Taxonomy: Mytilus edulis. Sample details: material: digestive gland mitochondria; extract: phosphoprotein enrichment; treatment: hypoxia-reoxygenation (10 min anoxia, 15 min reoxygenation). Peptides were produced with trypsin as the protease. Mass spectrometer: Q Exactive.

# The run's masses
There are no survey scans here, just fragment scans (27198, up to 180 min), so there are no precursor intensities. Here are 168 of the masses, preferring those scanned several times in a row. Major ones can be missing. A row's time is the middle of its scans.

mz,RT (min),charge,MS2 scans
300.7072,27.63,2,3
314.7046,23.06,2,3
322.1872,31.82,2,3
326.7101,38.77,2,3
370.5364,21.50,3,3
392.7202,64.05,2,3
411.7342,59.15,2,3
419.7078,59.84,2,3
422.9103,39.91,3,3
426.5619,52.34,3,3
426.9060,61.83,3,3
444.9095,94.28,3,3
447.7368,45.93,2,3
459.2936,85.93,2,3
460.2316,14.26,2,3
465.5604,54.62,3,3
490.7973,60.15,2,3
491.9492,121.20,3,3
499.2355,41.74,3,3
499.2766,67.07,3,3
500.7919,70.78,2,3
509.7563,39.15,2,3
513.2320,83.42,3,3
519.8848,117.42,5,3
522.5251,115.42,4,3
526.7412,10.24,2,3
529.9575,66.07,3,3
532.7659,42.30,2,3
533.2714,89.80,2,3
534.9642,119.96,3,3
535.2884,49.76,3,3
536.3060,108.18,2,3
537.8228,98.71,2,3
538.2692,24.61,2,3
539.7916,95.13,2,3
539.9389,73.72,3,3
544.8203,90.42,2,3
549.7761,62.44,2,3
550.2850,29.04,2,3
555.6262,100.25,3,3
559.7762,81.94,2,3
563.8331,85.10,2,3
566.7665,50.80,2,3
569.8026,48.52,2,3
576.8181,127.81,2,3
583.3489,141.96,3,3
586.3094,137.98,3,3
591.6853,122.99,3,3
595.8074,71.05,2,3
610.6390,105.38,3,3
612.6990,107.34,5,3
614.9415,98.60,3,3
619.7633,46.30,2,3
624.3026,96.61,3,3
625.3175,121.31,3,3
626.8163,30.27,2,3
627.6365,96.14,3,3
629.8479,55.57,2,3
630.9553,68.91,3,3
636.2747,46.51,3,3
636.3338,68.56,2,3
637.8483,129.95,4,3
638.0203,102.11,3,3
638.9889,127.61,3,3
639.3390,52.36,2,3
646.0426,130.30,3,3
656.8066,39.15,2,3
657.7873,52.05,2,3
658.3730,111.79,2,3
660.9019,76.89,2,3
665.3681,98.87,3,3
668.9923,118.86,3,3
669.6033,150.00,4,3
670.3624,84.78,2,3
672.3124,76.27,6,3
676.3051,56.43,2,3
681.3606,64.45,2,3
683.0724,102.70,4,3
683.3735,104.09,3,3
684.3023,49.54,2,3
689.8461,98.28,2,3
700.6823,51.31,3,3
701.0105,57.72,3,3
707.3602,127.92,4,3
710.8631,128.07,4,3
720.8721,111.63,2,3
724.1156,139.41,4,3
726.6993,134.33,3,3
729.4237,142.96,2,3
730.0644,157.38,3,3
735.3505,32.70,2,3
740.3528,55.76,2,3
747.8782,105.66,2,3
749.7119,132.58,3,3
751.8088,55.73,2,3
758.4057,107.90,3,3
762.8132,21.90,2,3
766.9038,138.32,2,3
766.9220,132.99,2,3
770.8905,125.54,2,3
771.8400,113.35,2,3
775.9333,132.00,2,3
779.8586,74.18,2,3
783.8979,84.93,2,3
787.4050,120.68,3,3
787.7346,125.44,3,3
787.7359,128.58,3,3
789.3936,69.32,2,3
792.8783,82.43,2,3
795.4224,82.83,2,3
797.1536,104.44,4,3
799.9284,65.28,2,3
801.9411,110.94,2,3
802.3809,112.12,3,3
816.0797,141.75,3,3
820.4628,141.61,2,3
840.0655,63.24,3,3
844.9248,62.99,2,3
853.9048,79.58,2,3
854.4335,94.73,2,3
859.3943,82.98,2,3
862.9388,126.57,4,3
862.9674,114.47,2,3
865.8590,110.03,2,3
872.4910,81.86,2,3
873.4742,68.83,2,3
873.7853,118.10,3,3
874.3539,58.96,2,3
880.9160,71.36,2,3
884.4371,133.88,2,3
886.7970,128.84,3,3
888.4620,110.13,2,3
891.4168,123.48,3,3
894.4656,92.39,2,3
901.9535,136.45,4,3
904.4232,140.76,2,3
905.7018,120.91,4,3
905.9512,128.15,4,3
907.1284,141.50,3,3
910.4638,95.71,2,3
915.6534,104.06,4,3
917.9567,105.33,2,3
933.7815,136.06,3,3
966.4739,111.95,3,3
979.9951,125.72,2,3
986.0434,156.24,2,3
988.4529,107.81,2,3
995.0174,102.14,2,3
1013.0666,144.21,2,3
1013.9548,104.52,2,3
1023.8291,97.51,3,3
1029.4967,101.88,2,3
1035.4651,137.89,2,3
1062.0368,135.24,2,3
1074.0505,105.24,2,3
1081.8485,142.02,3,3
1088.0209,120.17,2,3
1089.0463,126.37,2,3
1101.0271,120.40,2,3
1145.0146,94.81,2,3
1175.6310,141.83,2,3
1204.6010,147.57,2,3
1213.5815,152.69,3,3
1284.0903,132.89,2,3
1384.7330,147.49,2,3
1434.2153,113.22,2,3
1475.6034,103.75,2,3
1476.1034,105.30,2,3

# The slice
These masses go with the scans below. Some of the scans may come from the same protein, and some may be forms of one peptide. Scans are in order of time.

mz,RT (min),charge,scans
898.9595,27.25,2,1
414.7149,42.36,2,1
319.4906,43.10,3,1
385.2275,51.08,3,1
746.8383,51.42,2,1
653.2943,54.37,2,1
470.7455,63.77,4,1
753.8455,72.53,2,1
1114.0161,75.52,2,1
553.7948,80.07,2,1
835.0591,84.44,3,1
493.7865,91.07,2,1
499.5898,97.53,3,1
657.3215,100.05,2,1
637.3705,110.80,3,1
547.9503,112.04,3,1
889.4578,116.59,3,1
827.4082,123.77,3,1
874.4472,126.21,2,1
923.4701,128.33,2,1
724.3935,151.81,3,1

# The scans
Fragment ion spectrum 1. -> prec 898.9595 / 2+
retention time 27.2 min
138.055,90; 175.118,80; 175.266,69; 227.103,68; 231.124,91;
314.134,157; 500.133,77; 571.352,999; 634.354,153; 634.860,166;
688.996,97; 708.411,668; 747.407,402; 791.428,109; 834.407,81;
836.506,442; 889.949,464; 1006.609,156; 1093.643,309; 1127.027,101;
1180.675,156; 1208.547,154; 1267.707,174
What it could be:
  ESSPESSSGIKHPVTVR | 99%
Protein: L-2-hydroxyglutarate dehydrogenase, mitochondrial (MEDL_41068, A0A8S3TBA5)
Annotated peaks: y5 571.35, y6 708.41, p-H2O^2 889.95, y7 836.51, y14^2 747.41, y10 1093.64, y12 1267.71, y12^2 isotope 634.86, int. SPE 314.13, y11 1180.68, y9 1006.61, b12-H2O 1208.55, y12^2 634.35, y1 175.12, int. PE 227.10

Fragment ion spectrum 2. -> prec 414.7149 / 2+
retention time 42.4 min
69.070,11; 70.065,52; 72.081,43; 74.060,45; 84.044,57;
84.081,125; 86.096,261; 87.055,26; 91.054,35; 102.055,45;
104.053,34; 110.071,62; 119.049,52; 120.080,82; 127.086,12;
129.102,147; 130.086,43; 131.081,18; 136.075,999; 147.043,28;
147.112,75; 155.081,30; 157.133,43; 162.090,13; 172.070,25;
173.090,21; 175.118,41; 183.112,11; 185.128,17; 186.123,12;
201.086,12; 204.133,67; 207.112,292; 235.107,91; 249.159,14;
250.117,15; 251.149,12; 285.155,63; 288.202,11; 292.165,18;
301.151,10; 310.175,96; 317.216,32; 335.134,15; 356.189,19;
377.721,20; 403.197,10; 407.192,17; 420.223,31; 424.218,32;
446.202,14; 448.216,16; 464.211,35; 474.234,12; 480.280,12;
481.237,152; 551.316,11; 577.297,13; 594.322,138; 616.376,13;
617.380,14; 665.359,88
What it could be:
  YAIGNYK | 99%
Protein: GPR158/179 extracellular domain-containing protein (MEDL_33437, A0A8S3SHR1)
Annotated peaks: immonium Y 136.08, a2 207.11, immonium L/I 86.10, y4 481.24, y1-H2O 129.10, y5 594.32, immonium K-NH3 84.08, y2 310.18, b2 235.11, y6 665.36, y1 147.11, int. IGN 285.16, int. AI-CO 157.13, y1-NH3 130.09, y4-NH3 464.21, y3 424.22, immonium N 87.06, int. GN 172.07, int. AIGN 356.19, y2-H2O 292.17, int. AI 185.13, y3-NH3 407.19, int. IGNY 448.22, int. GNY 335.13, y5-NH3 577.30

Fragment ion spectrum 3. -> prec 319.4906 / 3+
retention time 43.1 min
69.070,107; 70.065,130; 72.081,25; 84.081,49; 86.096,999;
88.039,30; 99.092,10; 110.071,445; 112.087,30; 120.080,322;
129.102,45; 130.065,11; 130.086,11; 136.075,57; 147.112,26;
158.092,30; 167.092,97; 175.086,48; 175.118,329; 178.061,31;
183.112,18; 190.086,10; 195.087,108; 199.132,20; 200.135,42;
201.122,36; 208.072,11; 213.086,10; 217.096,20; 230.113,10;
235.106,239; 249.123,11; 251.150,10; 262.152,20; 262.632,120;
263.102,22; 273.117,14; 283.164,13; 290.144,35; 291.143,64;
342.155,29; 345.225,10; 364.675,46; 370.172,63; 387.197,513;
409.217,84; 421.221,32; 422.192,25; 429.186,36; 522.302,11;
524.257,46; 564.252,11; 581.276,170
What it could be:
  IDFGHPDR | 99%
Protein: Guanine nucleotide-binding protein G(i) subunit alpha (MEDL_25129, A0A8S3RSG3)
Annotated peaks: immonium L/I 86.10, y3 387.20, immonium H 110.07, y1 175.12, immonium F 120.08, int. DF-CO 235.11, y5 581.28, immonium P 70.07, y4^2 262.63, int. GH 195.09, int. GH-CO 167.09, y5^2 291.14, y3-NH3 370.17, y6^2 364.68, y4 524.26, a2 201.12, y2 290.14, y1-NH3 158.09, immonium D 88.04, immonium R-NH3 112.09, int. FGH 342.16, y7^2 422.19, int. DF 263.10, y2-NH3 273.12, y5-NH3 564.25, int. PD 213.09

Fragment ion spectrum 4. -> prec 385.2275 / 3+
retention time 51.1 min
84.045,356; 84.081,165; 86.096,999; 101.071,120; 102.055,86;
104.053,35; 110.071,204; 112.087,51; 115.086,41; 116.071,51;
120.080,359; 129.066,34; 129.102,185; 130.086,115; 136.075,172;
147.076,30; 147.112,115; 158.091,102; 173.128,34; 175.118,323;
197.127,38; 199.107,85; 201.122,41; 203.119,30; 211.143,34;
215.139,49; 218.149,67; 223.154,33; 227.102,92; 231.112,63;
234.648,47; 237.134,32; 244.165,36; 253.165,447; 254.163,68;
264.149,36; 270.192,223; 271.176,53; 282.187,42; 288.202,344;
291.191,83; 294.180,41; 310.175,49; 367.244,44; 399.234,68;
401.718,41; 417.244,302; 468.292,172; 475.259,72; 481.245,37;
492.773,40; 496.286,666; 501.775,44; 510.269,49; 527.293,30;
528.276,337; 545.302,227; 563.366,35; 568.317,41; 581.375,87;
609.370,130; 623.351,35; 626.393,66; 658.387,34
What it could be:
  LRPELQELR | 99%
Protein: Outer dynein arm-docking complex subunit 4 (MEDL_26911, A0A8S3RVX5)
Annotated peaks: immonium L/I 86.10, b4 496.29, b2-NH3 253.17, immonium E-H2O 84.05, y2 288.20, y4-NH3 528.28, y1 175.12, y3 417.24, y4 545.30, b2 270.19, a4 468.29, b5 609.37, immonium Q 101.07, y1-NH3 158.09, int. PE 227.10, a5 581.38, immonium E 102.06, int. PE-CO 199.11, y3-H2O 399.23, y2-NH3 271.18, immonium R-NH3 112.09, b3 367.24, y4-H2O^2 264.15, y5 658.39, y4-H2O 527.29

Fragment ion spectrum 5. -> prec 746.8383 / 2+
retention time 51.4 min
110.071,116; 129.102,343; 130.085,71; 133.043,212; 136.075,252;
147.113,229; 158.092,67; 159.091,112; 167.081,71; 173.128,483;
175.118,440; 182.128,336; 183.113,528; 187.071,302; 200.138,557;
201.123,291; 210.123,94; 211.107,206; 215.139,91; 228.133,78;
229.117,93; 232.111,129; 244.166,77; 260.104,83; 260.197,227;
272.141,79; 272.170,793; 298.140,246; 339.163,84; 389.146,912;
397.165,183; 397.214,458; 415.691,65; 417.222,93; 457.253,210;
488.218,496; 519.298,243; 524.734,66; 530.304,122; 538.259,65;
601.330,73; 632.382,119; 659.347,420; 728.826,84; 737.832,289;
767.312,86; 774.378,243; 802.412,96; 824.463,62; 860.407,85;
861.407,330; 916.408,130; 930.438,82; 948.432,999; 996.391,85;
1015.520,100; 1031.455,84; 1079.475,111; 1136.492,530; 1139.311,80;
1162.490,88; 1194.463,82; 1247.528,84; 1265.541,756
What it could be:
  QVEGMSSDELQNR | 99%
Protein: Outer dynein arm-docking complex subunit 4 (MEDL_26911, A0A8S3RVX5)
Annotated peaks: y8 948.43, y11 1265.54, a2 200.14, y10 1136.49, y1 175.12, y5 659.35, y7 861.41, p-H2O^2 737.83, y6 774.38, b2-NH3 211.11, b4-NH3 397.17, y4 530.30, y9 1079.48, b2-H2O 210.12, y3 417.22, y11-H2O 1247.53, b3-H2O 339.16, y8-H2O 930.44, b2 228.13, y1-NH3 158.09

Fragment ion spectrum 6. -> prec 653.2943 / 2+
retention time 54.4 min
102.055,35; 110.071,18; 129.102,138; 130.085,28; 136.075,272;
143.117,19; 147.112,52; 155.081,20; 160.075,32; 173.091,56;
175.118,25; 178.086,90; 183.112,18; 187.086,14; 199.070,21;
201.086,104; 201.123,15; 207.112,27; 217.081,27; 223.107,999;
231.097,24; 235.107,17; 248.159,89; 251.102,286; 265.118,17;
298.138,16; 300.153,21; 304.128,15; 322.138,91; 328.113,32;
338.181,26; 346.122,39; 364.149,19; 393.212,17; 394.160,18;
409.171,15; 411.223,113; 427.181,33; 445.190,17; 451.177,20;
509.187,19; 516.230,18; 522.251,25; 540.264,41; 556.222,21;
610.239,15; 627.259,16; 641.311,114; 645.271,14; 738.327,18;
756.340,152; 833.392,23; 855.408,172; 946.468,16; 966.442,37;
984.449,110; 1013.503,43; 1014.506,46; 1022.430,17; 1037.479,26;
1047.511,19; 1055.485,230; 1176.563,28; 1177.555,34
What it could be: no peptide assigned

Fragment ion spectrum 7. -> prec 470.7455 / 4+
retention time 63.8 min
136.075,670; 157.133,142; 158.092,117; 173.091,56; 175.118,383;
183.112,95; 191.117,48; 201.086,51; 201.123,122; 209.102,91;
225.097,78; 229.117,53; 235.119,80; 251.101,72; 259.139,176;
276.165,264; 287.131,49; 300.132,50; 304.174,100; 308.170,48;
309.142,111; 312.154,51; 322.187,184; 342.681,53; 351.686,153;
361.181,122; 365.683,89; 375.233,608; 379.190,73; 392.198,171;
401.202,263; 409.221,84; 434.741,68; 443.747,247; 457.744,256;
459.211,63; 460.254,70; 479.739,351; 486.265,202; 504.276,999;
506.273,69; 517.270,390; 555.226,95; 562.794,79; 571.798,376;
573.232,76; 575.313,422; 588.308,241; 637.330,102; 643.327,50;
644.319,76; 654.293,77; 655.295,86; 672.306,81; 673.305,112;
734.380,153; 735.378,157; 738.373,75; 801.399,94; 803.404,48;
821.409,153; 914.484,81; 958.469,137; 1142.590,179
What it could be:
  AIHSPHTGIIDYAEVTR | 99%
Protein: L-2-hydroxyglutarate dehydrogenase, mitochondrial (MEDL_41068, A0A8S3TBA5)
Annotated peaks: y4 504.28, immonium Y 136.08, y3 375.23, y5 575.31, y1 175.12, b11^2 571.80, y2 276.17, b8^2 401.20, b9^2 457.74, y4-H2O 486.27, b3 322.19, b11 1142.59, y2-NH3 259.14, b8-H2O^2 392.20, a2 157.13, y6-NH3^2 361.18, int. VT 201.12, y1-NH3 158.09, b3-H2O 304.17, int. VT-H2O 183.11, b8 801.40, b4 409.22, b9 914.48, int. PH 235.12, b11-H2O^2 562.79, int. HS 225.10, b12-H2O^2 644.32, y6 738.37, b5 506.27, int. HSPH 459.21, int. AE-CO 173.09, int. ID 229.12, int. AE 201.09, b6 643.33

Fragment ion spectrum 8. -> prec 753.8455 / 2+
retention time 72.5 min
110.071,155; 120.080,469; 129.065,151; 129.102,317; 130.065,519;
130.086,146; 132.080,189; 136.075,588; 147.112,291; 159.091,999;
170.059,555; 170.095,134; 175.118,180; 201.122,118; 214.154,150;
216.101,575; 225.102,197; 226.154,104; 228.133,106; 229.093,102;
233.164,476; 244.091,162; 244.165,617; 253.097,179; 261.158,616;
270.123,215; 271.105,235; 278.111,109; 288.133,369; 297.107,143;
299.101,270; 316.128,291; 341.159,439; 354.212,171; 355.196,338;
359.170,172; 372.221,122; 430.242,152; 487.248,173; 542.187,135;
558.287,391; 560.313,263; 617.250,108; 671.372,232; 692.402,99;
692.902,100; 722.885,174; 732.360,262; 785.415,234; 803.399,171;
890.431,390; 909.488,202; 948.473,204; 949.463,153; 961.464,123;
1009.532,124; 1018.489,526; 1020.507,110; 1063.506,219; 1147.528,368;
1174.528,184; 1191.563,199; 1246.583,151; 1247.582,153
What it could be:
  WEQDYNLADQPK | 99%
Protein: Anoctamin (MEDL_32755, A0A8S3SME7)
Annotated peaks: immonium W 159.09, y2 244.17, immonium Y 136.08, y5 558.29, a2 288.13, y3-NH3 355.20, y1-H2O 129.10, b2 316.13, y1 147.11, y7 785.42, y6 671.37, y9 1063.51, y8 948.47, y10 1191.56, y10-NH3 1174.53, y4 487.25, y3-H2O 354.21, y1-NH3 130.09, b4-NH3 542.19, y3 372.22, y2-H2O 226.15

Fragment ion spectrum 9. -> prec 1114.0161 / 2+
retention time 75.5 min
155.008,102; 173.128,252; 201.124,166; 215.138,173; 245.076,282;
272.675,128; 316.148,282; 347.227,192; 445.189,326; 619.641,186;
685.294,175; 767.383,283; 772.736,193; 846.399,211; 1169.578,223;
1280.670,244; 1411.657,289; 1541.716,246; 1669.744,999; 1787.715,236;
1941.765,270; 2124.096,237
What it could be:
  SLDEIEEDQSEGKYEQSLK | 90%
Protein: Outer dynein arm-docking complex subunit 4 (MEDL_26911, A0A8S3RVX5)
Annotated peaks: y14 1669.74, b4 445.19, y12 1411.66, y6 767.38, int. DE 245.08, b3 316.15, a2 173.13, y3 347.23, b2 201.12

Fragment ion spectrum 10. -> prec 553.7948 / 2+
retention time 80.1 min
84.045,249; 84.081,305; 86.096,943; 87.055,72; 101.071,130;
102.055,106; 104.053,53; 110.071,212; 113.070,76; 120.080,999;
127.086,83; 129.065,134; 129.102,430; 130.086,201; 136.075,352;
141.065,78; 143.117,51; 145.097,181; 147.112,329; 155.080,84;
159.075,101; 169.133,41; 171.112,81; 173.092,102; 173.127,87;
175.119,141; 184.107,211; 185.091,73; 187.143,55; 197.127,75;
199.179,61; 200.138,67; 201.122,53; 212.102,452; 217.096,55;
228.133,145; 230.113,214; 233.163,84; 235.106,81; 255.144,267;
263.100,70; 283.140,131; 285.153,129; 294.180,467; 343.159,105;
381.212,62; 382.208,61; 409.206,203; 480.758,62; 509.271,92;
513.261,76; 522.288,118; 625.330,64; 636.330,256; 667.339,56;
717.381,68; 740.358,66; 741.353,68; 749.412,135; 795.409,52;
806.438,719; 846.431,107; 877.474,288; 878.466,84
What it could be:
  AGTAGLNLDFK | 99%
Protein: GPR158/179 extracellular domain-containing protein (MEDL_33437, A0A8S3SHR1)
Annotated peaks: immonium F 120.08, immonium L/I 86.10, y7 806.44, y2 294.18, b3-H2O 212.10, y1-H2O 129.10, y1 147.11, immonium K-NH3 84.08, y8 877.47, y5 636.33, b3 230.11, y3 409.21, y1-NH3 130.09, int. TA-CO 145.10, int. LN 228.13, y6 749.41, b2 129.07, b4-H2O 283.14, a2 101.07, int. GLN 285.15, y4 522.29, int. NLD 343.16, int. TA 173.09, int. GT 159.08, y10-H2O^2 509.27, int. TA-H2O 155.08, int. GL 171.11, int. DF-CO 235.11, int. GT-H2O 141.07, immonium N 87.06, int. DF 263.10, int. LN-CO 200.14, y9-H2O^2 480.76, int. GL-CO 143.12

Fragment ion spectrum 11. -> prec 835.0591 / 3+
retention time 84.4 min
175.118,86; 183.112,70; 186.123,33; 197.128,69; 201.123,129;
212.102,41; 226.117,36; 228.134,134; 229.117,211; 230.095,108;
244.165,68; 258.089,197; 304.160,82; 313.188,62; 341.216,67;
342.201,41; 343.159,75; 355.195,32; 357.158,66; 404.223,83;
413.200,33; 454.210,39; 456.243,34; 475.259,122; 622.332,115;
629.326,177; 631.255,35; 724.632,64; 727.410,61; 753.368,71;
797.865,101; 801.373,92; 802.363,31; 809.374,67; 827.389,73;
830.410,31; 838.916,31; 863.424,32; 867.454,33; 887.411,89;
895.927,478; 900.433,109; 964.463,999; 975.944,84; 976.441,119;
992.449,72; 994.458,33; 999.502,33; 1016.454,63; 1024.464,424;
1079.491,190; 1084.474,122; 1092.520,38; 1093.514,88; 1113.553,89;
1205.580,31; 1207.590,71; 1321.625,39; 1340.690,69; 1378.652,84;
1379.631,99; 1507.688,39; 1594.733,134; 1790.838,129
What it could be:
  IDINPC(cam)PVSEGNKDPNMFAGTAR | 99%
Protein: GPR158/179 extracellular domain-containing protein (MEDL_33437, A0A8S3SHR1)
Annotated peaks: y9 964.46, y17^2 895.93, y19^2 1024.46, b2 229.12, int. PC(cam) 258.09, y10 1079.49, int. IN 228.13, y15 1594.73, y17 1790.84, a2 201.12, y5 475.26, y18^2 isotope 976.44, y6 622.33, int. PC(cam)-CO 230.10, y15^2 797.87, y17-NH3^2 887.41, y1 175.12, y13 1378.65, y18^2 975.94, y4 404.22, int. DIN 343.16, y11 1207.59, y7 753.37, int. PV 197.13, int. C(cam)PV 357.16, int. NP 212.10, b3 342.20, y12 1321.63, int. PC(cam)PV 454.21, y14 1507.69, b4 456.24, int. PVSE 413.20

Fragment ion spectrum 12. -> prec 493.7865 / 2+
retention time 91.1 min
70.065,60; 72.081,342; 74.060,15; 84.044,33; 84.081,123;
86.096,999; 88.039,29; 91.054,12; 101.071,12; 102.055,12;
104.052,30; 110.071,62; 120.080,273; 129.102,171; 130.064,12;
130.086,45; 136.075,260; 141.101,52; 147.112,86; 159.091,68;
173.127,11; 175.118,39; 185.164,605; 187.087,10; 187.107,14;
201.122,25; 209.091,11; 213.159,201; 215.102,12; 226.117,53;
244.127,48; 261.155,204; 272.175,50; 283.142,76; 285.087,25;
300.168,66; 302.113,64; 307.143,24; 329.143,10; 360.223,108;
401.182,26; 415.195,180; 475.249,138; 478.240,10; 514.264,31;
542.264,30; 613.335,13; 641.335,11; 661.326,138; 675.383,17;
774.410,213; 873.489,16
What it could be:
  LVLWDVNK | 99%
Protein: Short-chain dehydrogenase/reductase 3 (MEDL_43176, A0A8S3TJ33)
Annotated peaks: immonium L/I 86.10, a2 185.16, immonium V 72.08, y6 774.41, y2 261.16, b2 213.16, int. LWD 415.20, y1-H2O 129.10, y5 661.33, y4 475.25, immonium K-NH3 84.08, y3 360.22, y1 147.11, immonium W 159.09, int. LW 300.17, int. WD 302.11, int. LW-CO 272.18, y2-NH3 244.13, y1-NH3 130.09, int. VLWD 514.26, immonium D 88.04, int. WDV 401.18, int. DV-CO 187.11, int. DV 215.10, int. DVN 329.14

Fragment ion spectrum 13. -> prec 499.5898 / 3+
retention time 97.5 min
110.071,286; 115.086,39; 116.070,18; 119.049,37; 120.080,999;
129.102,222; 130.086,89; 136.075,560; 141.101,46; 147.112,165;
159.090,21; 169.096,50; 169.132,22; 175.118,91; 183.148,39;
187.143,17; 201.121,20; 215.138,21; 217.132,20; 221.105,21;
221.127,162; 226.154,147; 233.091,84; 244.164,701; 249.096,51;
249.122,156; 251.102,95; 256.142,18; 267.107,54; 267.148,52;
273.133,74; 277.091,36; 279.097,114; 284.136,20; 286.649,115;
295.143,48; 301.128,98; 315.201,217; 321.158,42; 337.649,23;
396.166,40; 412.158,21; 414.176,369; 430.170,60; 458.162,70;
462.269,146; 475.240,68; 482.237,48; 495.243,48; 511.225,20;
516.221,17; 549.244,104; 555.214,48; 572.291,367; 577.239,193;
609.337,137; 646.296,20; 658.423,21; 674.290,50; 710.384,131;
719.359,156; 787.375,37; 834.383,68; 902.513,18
What it could be:
  FEHYPLTFFAPK | 99%
Protein: GPR158/179 extracellular domain-containing protein (MEDL_33437, A0A8S3SHR1)
Annotated peaks: immonium F 120.08, y2 244.16, immonium Y 136.08, b3 414.18, immonium H 110.07, y1-H2O 129.10, y3 315.20, b4 577.24, y1 147.11, a2 249.12, y2-H2O 226.15, y4 462.27, y5 609.34, y6 710.38, a4 549.24, int. HY 301.13, y1-NH3 130.09, int. HY-CO 273.13, int. EHY 430.17, int. EH 267.11, int. FF-CO 267.15, int. EH-H2O 249.10, int. AP 169.10, b5 674.29, int. FF 295.14, int. AP-CO 141.10, b3-H2O 396.17, b6 787.38, b5^2 337.65, int. LT 215.14, int. EHY-H2O 412.16, a5 646.30, y8-H2O 902.51, int. LT-CO 187.14

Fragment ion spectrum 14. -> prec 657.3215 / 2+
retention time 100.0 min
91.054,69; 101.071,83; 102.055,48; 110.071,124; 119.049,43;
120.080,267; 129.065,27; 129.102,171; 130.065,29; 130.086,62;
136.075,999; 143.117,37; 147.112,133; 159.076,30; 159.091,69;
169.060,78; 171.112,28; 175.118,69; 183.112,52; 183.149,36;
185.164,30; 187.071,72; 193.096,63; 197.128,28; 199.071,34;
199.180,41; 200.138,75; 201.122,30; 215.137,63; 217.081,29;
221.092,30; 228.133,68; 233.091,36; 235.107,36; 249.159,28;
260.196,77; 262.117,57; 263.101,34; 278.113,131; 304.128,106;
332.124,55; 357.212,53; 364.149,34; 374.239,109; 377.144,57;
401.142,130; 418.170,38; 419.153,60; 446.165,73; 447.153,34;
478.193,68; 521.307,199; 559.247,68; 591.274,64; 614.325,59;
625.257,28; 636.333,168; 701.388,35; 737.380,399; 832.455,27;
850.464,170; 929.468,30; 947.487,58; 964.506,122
What it could be:
  EGYNLTDFNLK | 99%
Protein: L-2-hydroxyglutarate dehydrogenase, mitochondrial (MEDL_41068, A0A8S3TBA5)
Annotated peaks: immonium Y 136.08, y6 737.38, immonium F 120.08, y4 521.31, y1-H2O 129.10, y7 850.46, y5 636.33, y1 147.11, int. YN 278.11, y8 964.51, y3 374.24, b2-H2O 169.06, y2 260.20, int. NL-CO 200.14, b4-H2O 446.17, b2 187.07, int. NL 228.13, int. TDFN 478.19, b5-H2O 559.25, int. GY-CO 193.10, int. LT 215.14, y1-NH3 130.09, y8-NH3 947.49, int. DFN 377.14, int. FN 262.12, b3-H2O 332.12, y3-NH3 357.21, a1 102.06, int. DF-CO 235.11, int. DF 263.10, int. TD-H2O 199.07, int. TDF 364.15, b4-NH3 447.15, a2 159.08, int. GY 221.09, int. TD 217.08, int. LT-H2O 197.13, y7-H2O 832.46

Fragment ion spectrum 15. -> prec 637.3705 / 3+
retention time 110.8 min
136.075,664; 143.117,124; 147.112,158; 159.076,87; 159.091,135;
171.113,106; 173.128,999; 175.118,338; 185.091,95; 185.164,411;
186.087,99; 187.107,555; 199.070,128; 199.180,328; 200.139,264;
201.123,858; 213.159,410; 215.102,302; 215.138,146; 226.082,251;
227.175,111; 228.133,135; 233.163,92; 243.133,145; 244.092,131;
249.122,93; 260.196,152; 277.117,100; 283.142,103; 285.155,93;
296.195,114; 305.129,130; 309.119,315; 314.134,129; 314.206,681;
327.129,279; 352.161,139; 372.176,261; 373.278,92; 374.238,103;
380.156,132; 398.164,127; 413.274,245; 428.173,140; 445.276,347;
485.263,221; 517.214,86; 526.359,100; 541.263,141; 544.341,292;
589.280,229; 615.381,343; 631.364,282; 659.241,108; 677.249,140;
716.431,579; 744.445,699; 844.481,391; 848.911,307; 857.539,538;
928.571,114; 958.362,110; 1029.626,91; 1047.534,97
What it could be:
  TVLVIPSENLQTAVANIK | 99%
Protein: Protein BCCIP homolog (MEDL_24754, A0A8S3RWG5)
Annotated peaks: a2 173.13, b2 201.12, b3 314.21, y7 716.43, y8 844.48, y4 445.28, y6 615.38, y5 544.34, p-H2O^3 631.36, b4 413.27, y1 147.11, y2 260.20, int. PSENL 541.26, int. PSEN 428.17, int. PSE 314.13, b3-H2O 296.20, y3 374.24, b5 526.36, int. VAN 285.16

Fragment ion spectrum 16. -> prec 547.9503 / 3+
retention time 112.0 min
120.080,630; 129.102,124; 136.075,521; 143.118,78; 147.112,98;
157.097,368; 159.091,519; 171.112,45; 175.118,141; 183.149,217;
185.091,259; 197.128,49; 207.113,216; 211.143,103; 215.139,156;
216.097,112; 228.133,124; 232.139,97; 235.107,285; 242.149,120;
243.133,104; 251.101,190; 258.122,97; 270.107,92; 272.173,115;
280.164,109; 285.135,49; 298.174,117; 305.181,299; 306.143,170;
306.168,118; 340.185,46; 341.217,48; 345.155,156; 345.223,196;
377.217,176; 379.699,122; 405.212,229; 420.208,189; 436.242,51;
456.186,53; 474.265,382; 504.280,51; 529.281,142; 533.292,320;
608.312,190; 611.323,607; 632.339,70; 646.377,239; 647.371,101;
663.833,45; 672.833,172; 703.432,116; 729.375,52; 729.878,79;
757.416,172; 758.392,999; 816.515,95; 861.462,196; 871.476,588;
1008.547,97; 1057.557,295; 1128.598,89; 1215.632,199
What it could be:
  SPLESAWLFHEIGR | 99%
Protein: Outer dynein arm-docking complex subunit 4 (MEDL_26911, A0A8S3RVX5)
Annotated peaks: y6 758.39, immonium F 120.08, y5 611.32, y7 871.48, immonium W 159.09, y4 474.27, a2 157.10, y8 1057.56, b2 185.09, int. PL-CO 183.15, y10 1215.63, y3 345.22, y10^2 608.31, y11^2 672.83, int. LE-CO 215.14, int. SAW 345.16, y8^2 529.28, y1 175.12, y6^2 379.70, y5^2 306.17, b3 298.17, b3-H2O 280.16, int. LE 243.13, int. PL 211.14, y2 232.14, int. AW 258.12, y9 1128.60, y12^2 isotope 729.88, int. IG-CO 143.12, y12^2 729.38, y7^2 436.24, int. FH 285.14, int. PLE 340.19, y11-H2O^2 663.83, int. IG 171.11

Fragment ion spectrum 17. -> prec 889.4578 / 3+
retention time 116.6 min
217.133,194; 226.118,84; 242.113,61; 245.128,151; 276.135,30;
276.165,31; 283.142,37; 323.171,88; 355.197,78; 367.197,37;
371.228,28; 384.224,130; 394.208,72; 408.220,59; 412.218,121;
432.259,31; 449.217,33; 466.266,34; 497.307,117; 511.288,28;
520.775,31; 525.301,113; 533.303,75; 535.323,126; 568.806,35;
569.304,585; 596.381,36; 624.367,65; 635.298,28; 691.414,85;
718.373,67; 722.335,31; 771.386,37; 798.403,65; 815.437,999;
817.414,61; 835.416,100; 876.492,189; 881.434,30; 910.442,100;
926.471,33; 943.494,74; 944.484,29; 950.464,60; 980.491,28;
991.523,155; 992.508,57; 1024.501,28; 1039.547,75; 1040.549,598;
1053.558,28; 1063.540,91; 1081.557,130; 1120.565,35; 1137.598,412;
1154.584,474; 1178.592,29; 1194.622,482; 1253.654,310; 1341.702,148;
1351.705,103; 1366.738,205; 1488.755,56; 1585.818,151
What it could be:
  FVKEEFTSIPFFGPPQPGQTGSIR | 99%
Protein: GPR158/179 extracellular domain-containing protein (MEDL_33437, A0A8S3SHR1)
Annotated peaks: y8 815.44, y10 1040.55, y11^2 569.30, y12 1194.62, y11 1137.60, int. PF-CO 217.13, y15 1585.82, int. PF 245.13, y13 1341.70, b9 1081.56, b9-H2O 1063.54, int. PPQ 323.17, int. PQ 226.12, y5 533.30, y9 943.49, y7 718.37, y8-NH3 798.40, b8-H2O 950.46, y8^2 408.22, y14 1488.76, int. QPG 283.14, y11-NH3 1120.57, b16^2 926.47, int. PFFG 449.22, y4 432.26, y10^2 520.78, b7 881.43, b10 1178.59, a9 1053.56

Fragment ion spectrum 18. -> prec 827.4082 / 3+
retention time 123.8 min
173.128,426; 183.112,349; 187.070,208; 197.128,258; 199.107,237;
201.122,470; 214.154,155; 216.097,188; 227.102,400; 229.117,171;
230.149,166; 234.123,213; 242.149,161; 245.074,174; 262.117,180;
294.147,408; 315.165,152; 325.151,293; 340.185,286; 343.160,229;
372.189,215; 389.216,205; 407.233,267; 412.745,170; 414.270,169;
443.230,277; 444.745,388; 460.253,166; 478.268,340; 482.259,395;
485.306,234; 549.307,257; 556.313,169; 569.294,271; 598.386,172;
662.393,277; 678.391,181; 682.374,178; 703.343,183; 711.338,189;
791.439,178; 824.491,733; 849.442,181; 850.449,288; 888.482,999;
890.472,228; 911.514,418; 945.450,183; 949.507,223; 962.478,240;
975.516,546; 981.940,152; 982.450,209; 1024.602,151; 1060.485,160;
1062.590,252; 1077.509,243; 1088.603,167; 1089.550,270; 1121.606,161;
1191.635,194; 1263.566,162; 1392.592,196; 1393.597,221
What it could be:
  QLFALM(ox)GNADEGELSPELAAIM(ox)K | 99%
Protein: Guanine nucleotide-binding protein G(i) subunit alpha (MEDL_25129, A0A8S3RSG3)
Annotated peaks: y8 888.48, y8-CH4SO 824.49, y9 975.52, y9-CH4SO 911.51, y2 294.15, int. PELAA 482.26, y8^2 444.75, y4 478.27, int. PEL 340.19, y6 662.39, b4-NH3 443.23, y3 407.23, y5 549.31, b10 1077.51, b9 962.48, y5-CH4SO 485.31, b13 isotope 1393.60, b3-NH3 372.19, b3 389.22, b13 1392.59, b9-NH3 945.45, b6-NH3 703.34, y7 791.44, y8-CH4SO^2 412.75, y4-CH4SO 414.27, b5-NH3 556.31, y10 1088.60, y2-CH4SO 230.15, b4 460.25, b12 1263.57, b2 242.15, b10-NH3 1060.49, a2 214.15, y10-CH4SO 1024.60

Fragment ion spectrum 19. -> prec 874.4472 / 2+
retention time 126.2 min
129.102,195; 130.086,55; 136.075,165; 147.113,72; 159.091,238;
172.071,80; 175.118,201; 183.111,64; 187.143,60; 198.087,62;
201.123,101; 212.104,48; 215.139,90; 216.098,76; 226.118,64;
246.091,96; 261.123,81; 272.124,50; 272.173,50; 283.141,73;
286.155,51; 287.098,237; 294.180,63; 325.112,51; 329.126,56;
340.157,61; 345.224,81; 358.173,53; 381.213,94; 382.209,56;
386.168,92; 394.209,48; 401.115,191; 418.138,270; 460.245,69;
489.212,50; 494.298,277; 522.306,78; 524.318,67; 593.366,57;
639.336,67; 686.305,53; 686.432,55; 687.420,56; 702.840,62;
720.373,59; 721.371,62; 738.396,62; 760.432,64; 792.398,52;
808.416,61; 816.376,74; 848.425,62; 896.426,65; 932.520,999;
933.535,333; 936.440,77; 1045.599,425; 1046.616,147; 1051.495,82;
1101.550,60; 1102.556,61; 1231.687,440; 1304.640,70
What it could be:
  MNGDVWLGPNAVLSFK | 99%
Protein: L-2-hydroxyglutarate dehydrogenase, mitochondrial (MEDL_41068, A0A8S3TBA5)
Annotated peaks: y9 932.52, y11 1231.69, y10 1045.60, y4 494.30, b4 418.14, immonium W 159.09, int. NGD 287.10, y1-H2O 129.10, b4-NH3 401.12, int. LS 201.12, b2 246.09, y3 381.21, int. NGDV 386.17, int. NG 172.07, b7 816.38, int. PNA 283.14, y1 147.11, y7-H2O 760.43, int. LS-H2O 183.11, y2 294.18, y5 593.37, int. LGPN 382.21, y1-NH3 130.09, int. VW 286.16, int. GDV 272.12, int. PN 212.10

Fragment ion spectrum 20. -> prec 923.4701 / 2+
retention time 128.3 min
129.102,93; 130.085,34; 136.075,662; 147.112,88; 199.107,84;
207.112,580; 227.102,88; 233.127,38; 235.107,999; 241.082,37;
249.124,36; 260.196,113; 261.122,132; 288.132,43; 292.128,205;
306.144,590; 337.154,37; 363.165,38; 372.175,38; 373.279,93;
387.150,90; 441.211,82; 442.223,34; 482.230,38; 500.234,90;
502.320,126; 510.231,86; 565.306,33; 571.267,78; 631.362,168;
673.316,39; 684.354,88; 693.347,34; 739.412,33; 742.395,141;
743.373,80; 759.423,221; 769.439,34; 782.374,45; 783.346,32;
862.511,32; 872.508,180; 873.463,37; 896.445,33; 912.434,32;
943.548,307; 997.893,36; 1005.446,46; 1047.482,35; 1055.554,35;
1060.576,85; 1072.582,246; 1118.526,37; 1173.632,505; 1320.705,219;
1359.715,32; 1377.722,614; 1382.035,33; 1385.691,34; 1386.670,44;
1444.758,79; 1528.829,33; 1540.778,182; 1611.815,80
What it could be:
  YAAYGFTEALQEEILK | 99%
Protein: Short-chain dehydrogenase/reductase 3 (MEDL_43176, A0A8S3TJ33)
Annotated peaks: b2 235.11, immonium Y 136.08, y12 1377.72, b3 306.14, a2 207.11, y10 1173.63, y8 943.55, y9 1072.58, y6 759.42, y11 1320.71, int. AYG 292.13, y13 1540.78, y7 872.51, y5 631.36, y6-NH3 742.40, y4 502.32, y2 260.20, y1-H2O 129.10, y3 373.28, int. LQEE 500.23, int. QEE 387.15, y1 147.11, y14 1611.82, b3-H2O 288.13, int. AAYG 363.17, int. EEI 372.18, int. FT 249.12, y9-NH3 1055.55, y1-NH3 130.09, y12-H2O 1359.72

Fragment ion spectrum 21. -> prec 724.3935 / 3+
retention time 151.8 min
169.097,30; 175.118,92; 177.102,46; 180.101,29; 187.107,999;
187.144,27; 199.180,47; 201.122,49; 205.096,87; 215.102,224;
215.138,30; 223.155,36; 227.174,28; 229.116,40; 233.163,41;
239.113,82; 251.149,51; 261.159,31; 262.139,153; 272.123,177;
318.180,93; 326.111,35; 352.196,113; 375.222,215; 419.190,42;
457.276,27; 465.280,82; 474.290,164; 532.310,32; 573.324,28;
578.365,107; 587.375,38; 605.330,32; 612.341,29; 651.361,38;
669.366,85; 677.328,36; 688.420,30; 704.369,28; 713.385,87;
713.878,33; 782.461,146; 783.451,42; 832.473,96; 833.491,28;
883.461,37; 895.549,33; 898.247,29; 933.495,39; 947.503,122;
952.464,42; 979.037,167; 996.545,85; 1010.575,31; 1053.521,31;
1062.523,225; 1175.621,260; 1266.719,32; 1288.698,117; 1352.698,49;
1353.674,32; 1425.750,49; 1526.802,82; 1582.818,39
What it could be:
  DVGFLLTHLIDDGSTLVLDK | 99%
Protein: Histidine N-acetyltransferase C-terminal domain-containing protein (MEDL_37323, A0A8S3SWL1)
Annotated peaks: a2 187.11, y11 1175.62, y10 1062.52, b2 215.10, y3 375.22, b3 272.12, y18^2 979.04, y4 474.29, y2 262.14, y9 947.50, y12 1288.70, int. LTH 352.20, y8 832.47, int. GFL 318.18, int. GF 205.10, y13^2 713.39, b9 996.55, int. LLTH 465.28, y14 1526.80, int. TH 239.11, int. HL 251.15, y13 1425.75, int. ID-CO 201.12, int. LL-CO 199.18, int. GF-CO 177.10, b4 419.19, int. FL-CO 233.16, int. ID 229.12, y5 587.38, b8 883.46, int. HL-CO 223.16, int. FL 261.16, int. LT 215.14, y6 688.42, y13-H2O^2 704.37, int. LL 227.17, int. LT-CO 187.14

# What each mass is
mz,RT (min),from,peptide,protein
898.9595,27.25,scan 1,ESSPESSSGIKHPVTVR,"L-2-hydroxyglutarate dehydrogenase, mitochondrial (A0A8S3TBA5)"
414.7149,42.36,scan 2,YAIGNYK,GPR158/179 extracellular domain-containing protein (A0A8S3SHR1)
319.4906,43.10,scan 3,IDFGHPDR,Guanine nucleotide-binding protein G(i) subunit alpha (A0A8S3RSG3)
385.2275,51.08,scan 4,LRPELQELR,Outer dynein arm-docking complex subunit 4 (A0A8S3RVX5)
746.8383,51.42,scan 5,QVEGMSSDELQNR,Outer dynein arm-docking complex subunit 4 (A0A8S3RVX5)
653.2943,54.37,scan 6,not assigned,-
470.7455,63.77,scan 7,AIHSPHTGIIDYAEVTR,"L-2-hydroxyglutarate dehydrogenase, mitochondrial (A0A8S3TBA5)"
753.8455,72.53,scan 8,WEQDYNLADQPK,Anoctamin (A0A8S3SME7)
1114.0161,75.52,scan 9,SLDEIEEDQSEGKYEQSLK,Outer dynein arm-docking complex subunit 4 (A0A8S3RVX5)
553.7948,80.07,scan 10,AGTAGLNLDFK,GPR158/179 extracellular domain-containing protein (A0A8S3SHR1)
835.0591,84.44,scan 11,IDINPC(cam)PVSEGNKDPNMFAGTAR,GPR158/179 extracellular domain-containing protein (A0A8S3SHR1)
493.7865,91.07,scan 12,LVLWDVNK,Short-chain dehydrogenase/reductase 3 (A0A8S3TJ33)
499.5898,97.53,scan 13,FEHYPLTFFAPK,GPR158/179 extracellular domain-containing protein (A0A8S3SHR1)
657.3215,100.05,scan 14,EGYNLTDFNLK,"L-2-hydroxyglutarate dehydrogenase, mitochondrial (A0A8S3TBA5)"
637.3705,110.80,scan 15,TVLVIPSENLQTAVANIK,Protein BCCIP homolog (A0A8S3RWG5)
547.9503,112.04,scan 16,SPLESAWLFHEIGR,Outer dynein arm-docking complex subunit 4 (A0A8S3RVX5)
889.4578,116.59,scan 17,FVKEEFTSIPFFGPPQPGQTGSIR,GPR158/179 extracellular domain-containing protein (A0A8S3SHR1)
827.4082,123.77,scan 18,QLFALM(ox)GNADEGELSPELAAIM(ox)K,Guanine nucleotide-binding protein G(i) subunit alpha (A0A8S3RSG3)
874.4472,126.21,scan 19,MNGDVWLGPNAVLSFK,"L-2-hydroxyglutarate dehydrogenase, mitochondrial (A0A8S3TBA5)"
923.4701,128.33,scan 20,YAAYGFTEALQEEILK,Short-chain dehydrogenase/reductase 3 (A0A8S3TJ33)
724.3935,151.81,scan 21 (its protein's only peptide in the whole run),DVGFLLTHLIDDGSTLVLDK,Histidine N-acetyltransferase C-terminal domain-containing protein (A0A8S3SWL1) (rests on one peptide)

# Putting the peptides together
- Scans 1, 7, 14 and 19: 4 peptides of L-2-hydroxyglutarate dehydrogenase, mitochondrial (MEDL_41068, A0A8S3TBA5). These scans cover residues 124-140, 167-183, 258-273 and 275-285 of its 569 residues.
- Scans 2, 10, 11, 13 and 17: 5 peptides of GPR158/179 extracellular domain-containing protein (MEDL_33437, A0A8S3SHR1). These scans cover residues 219-242, 299-321, 603-613, 665-676 and 764-770 of its 841 residues.
- Scans 3 and 18: 2 peptides of Guanine nucleotide-binding protein G(i) subunit alpha (MEDL_25129, A0A8S3RSG3). These scans cover residues 93-100 and 106-128 of its 350 residues.
- Scans 4, 5, 9 and 16: 4 peptides of Outer dynein arm-docking complex subunit 4 (MEDL_26911, A0A8S3RVX5). These scans cover residues 113-121, 322-340, 348-360 and 437-450 of its 798 residues.
- Scans 12 and 20: 2 peptides of Short-chain dehydrogenase/reductase 3 (MEDL_43176, A0A8S3TJ33). These scans cover residues 68-75 and 195-210 of its 297 residues.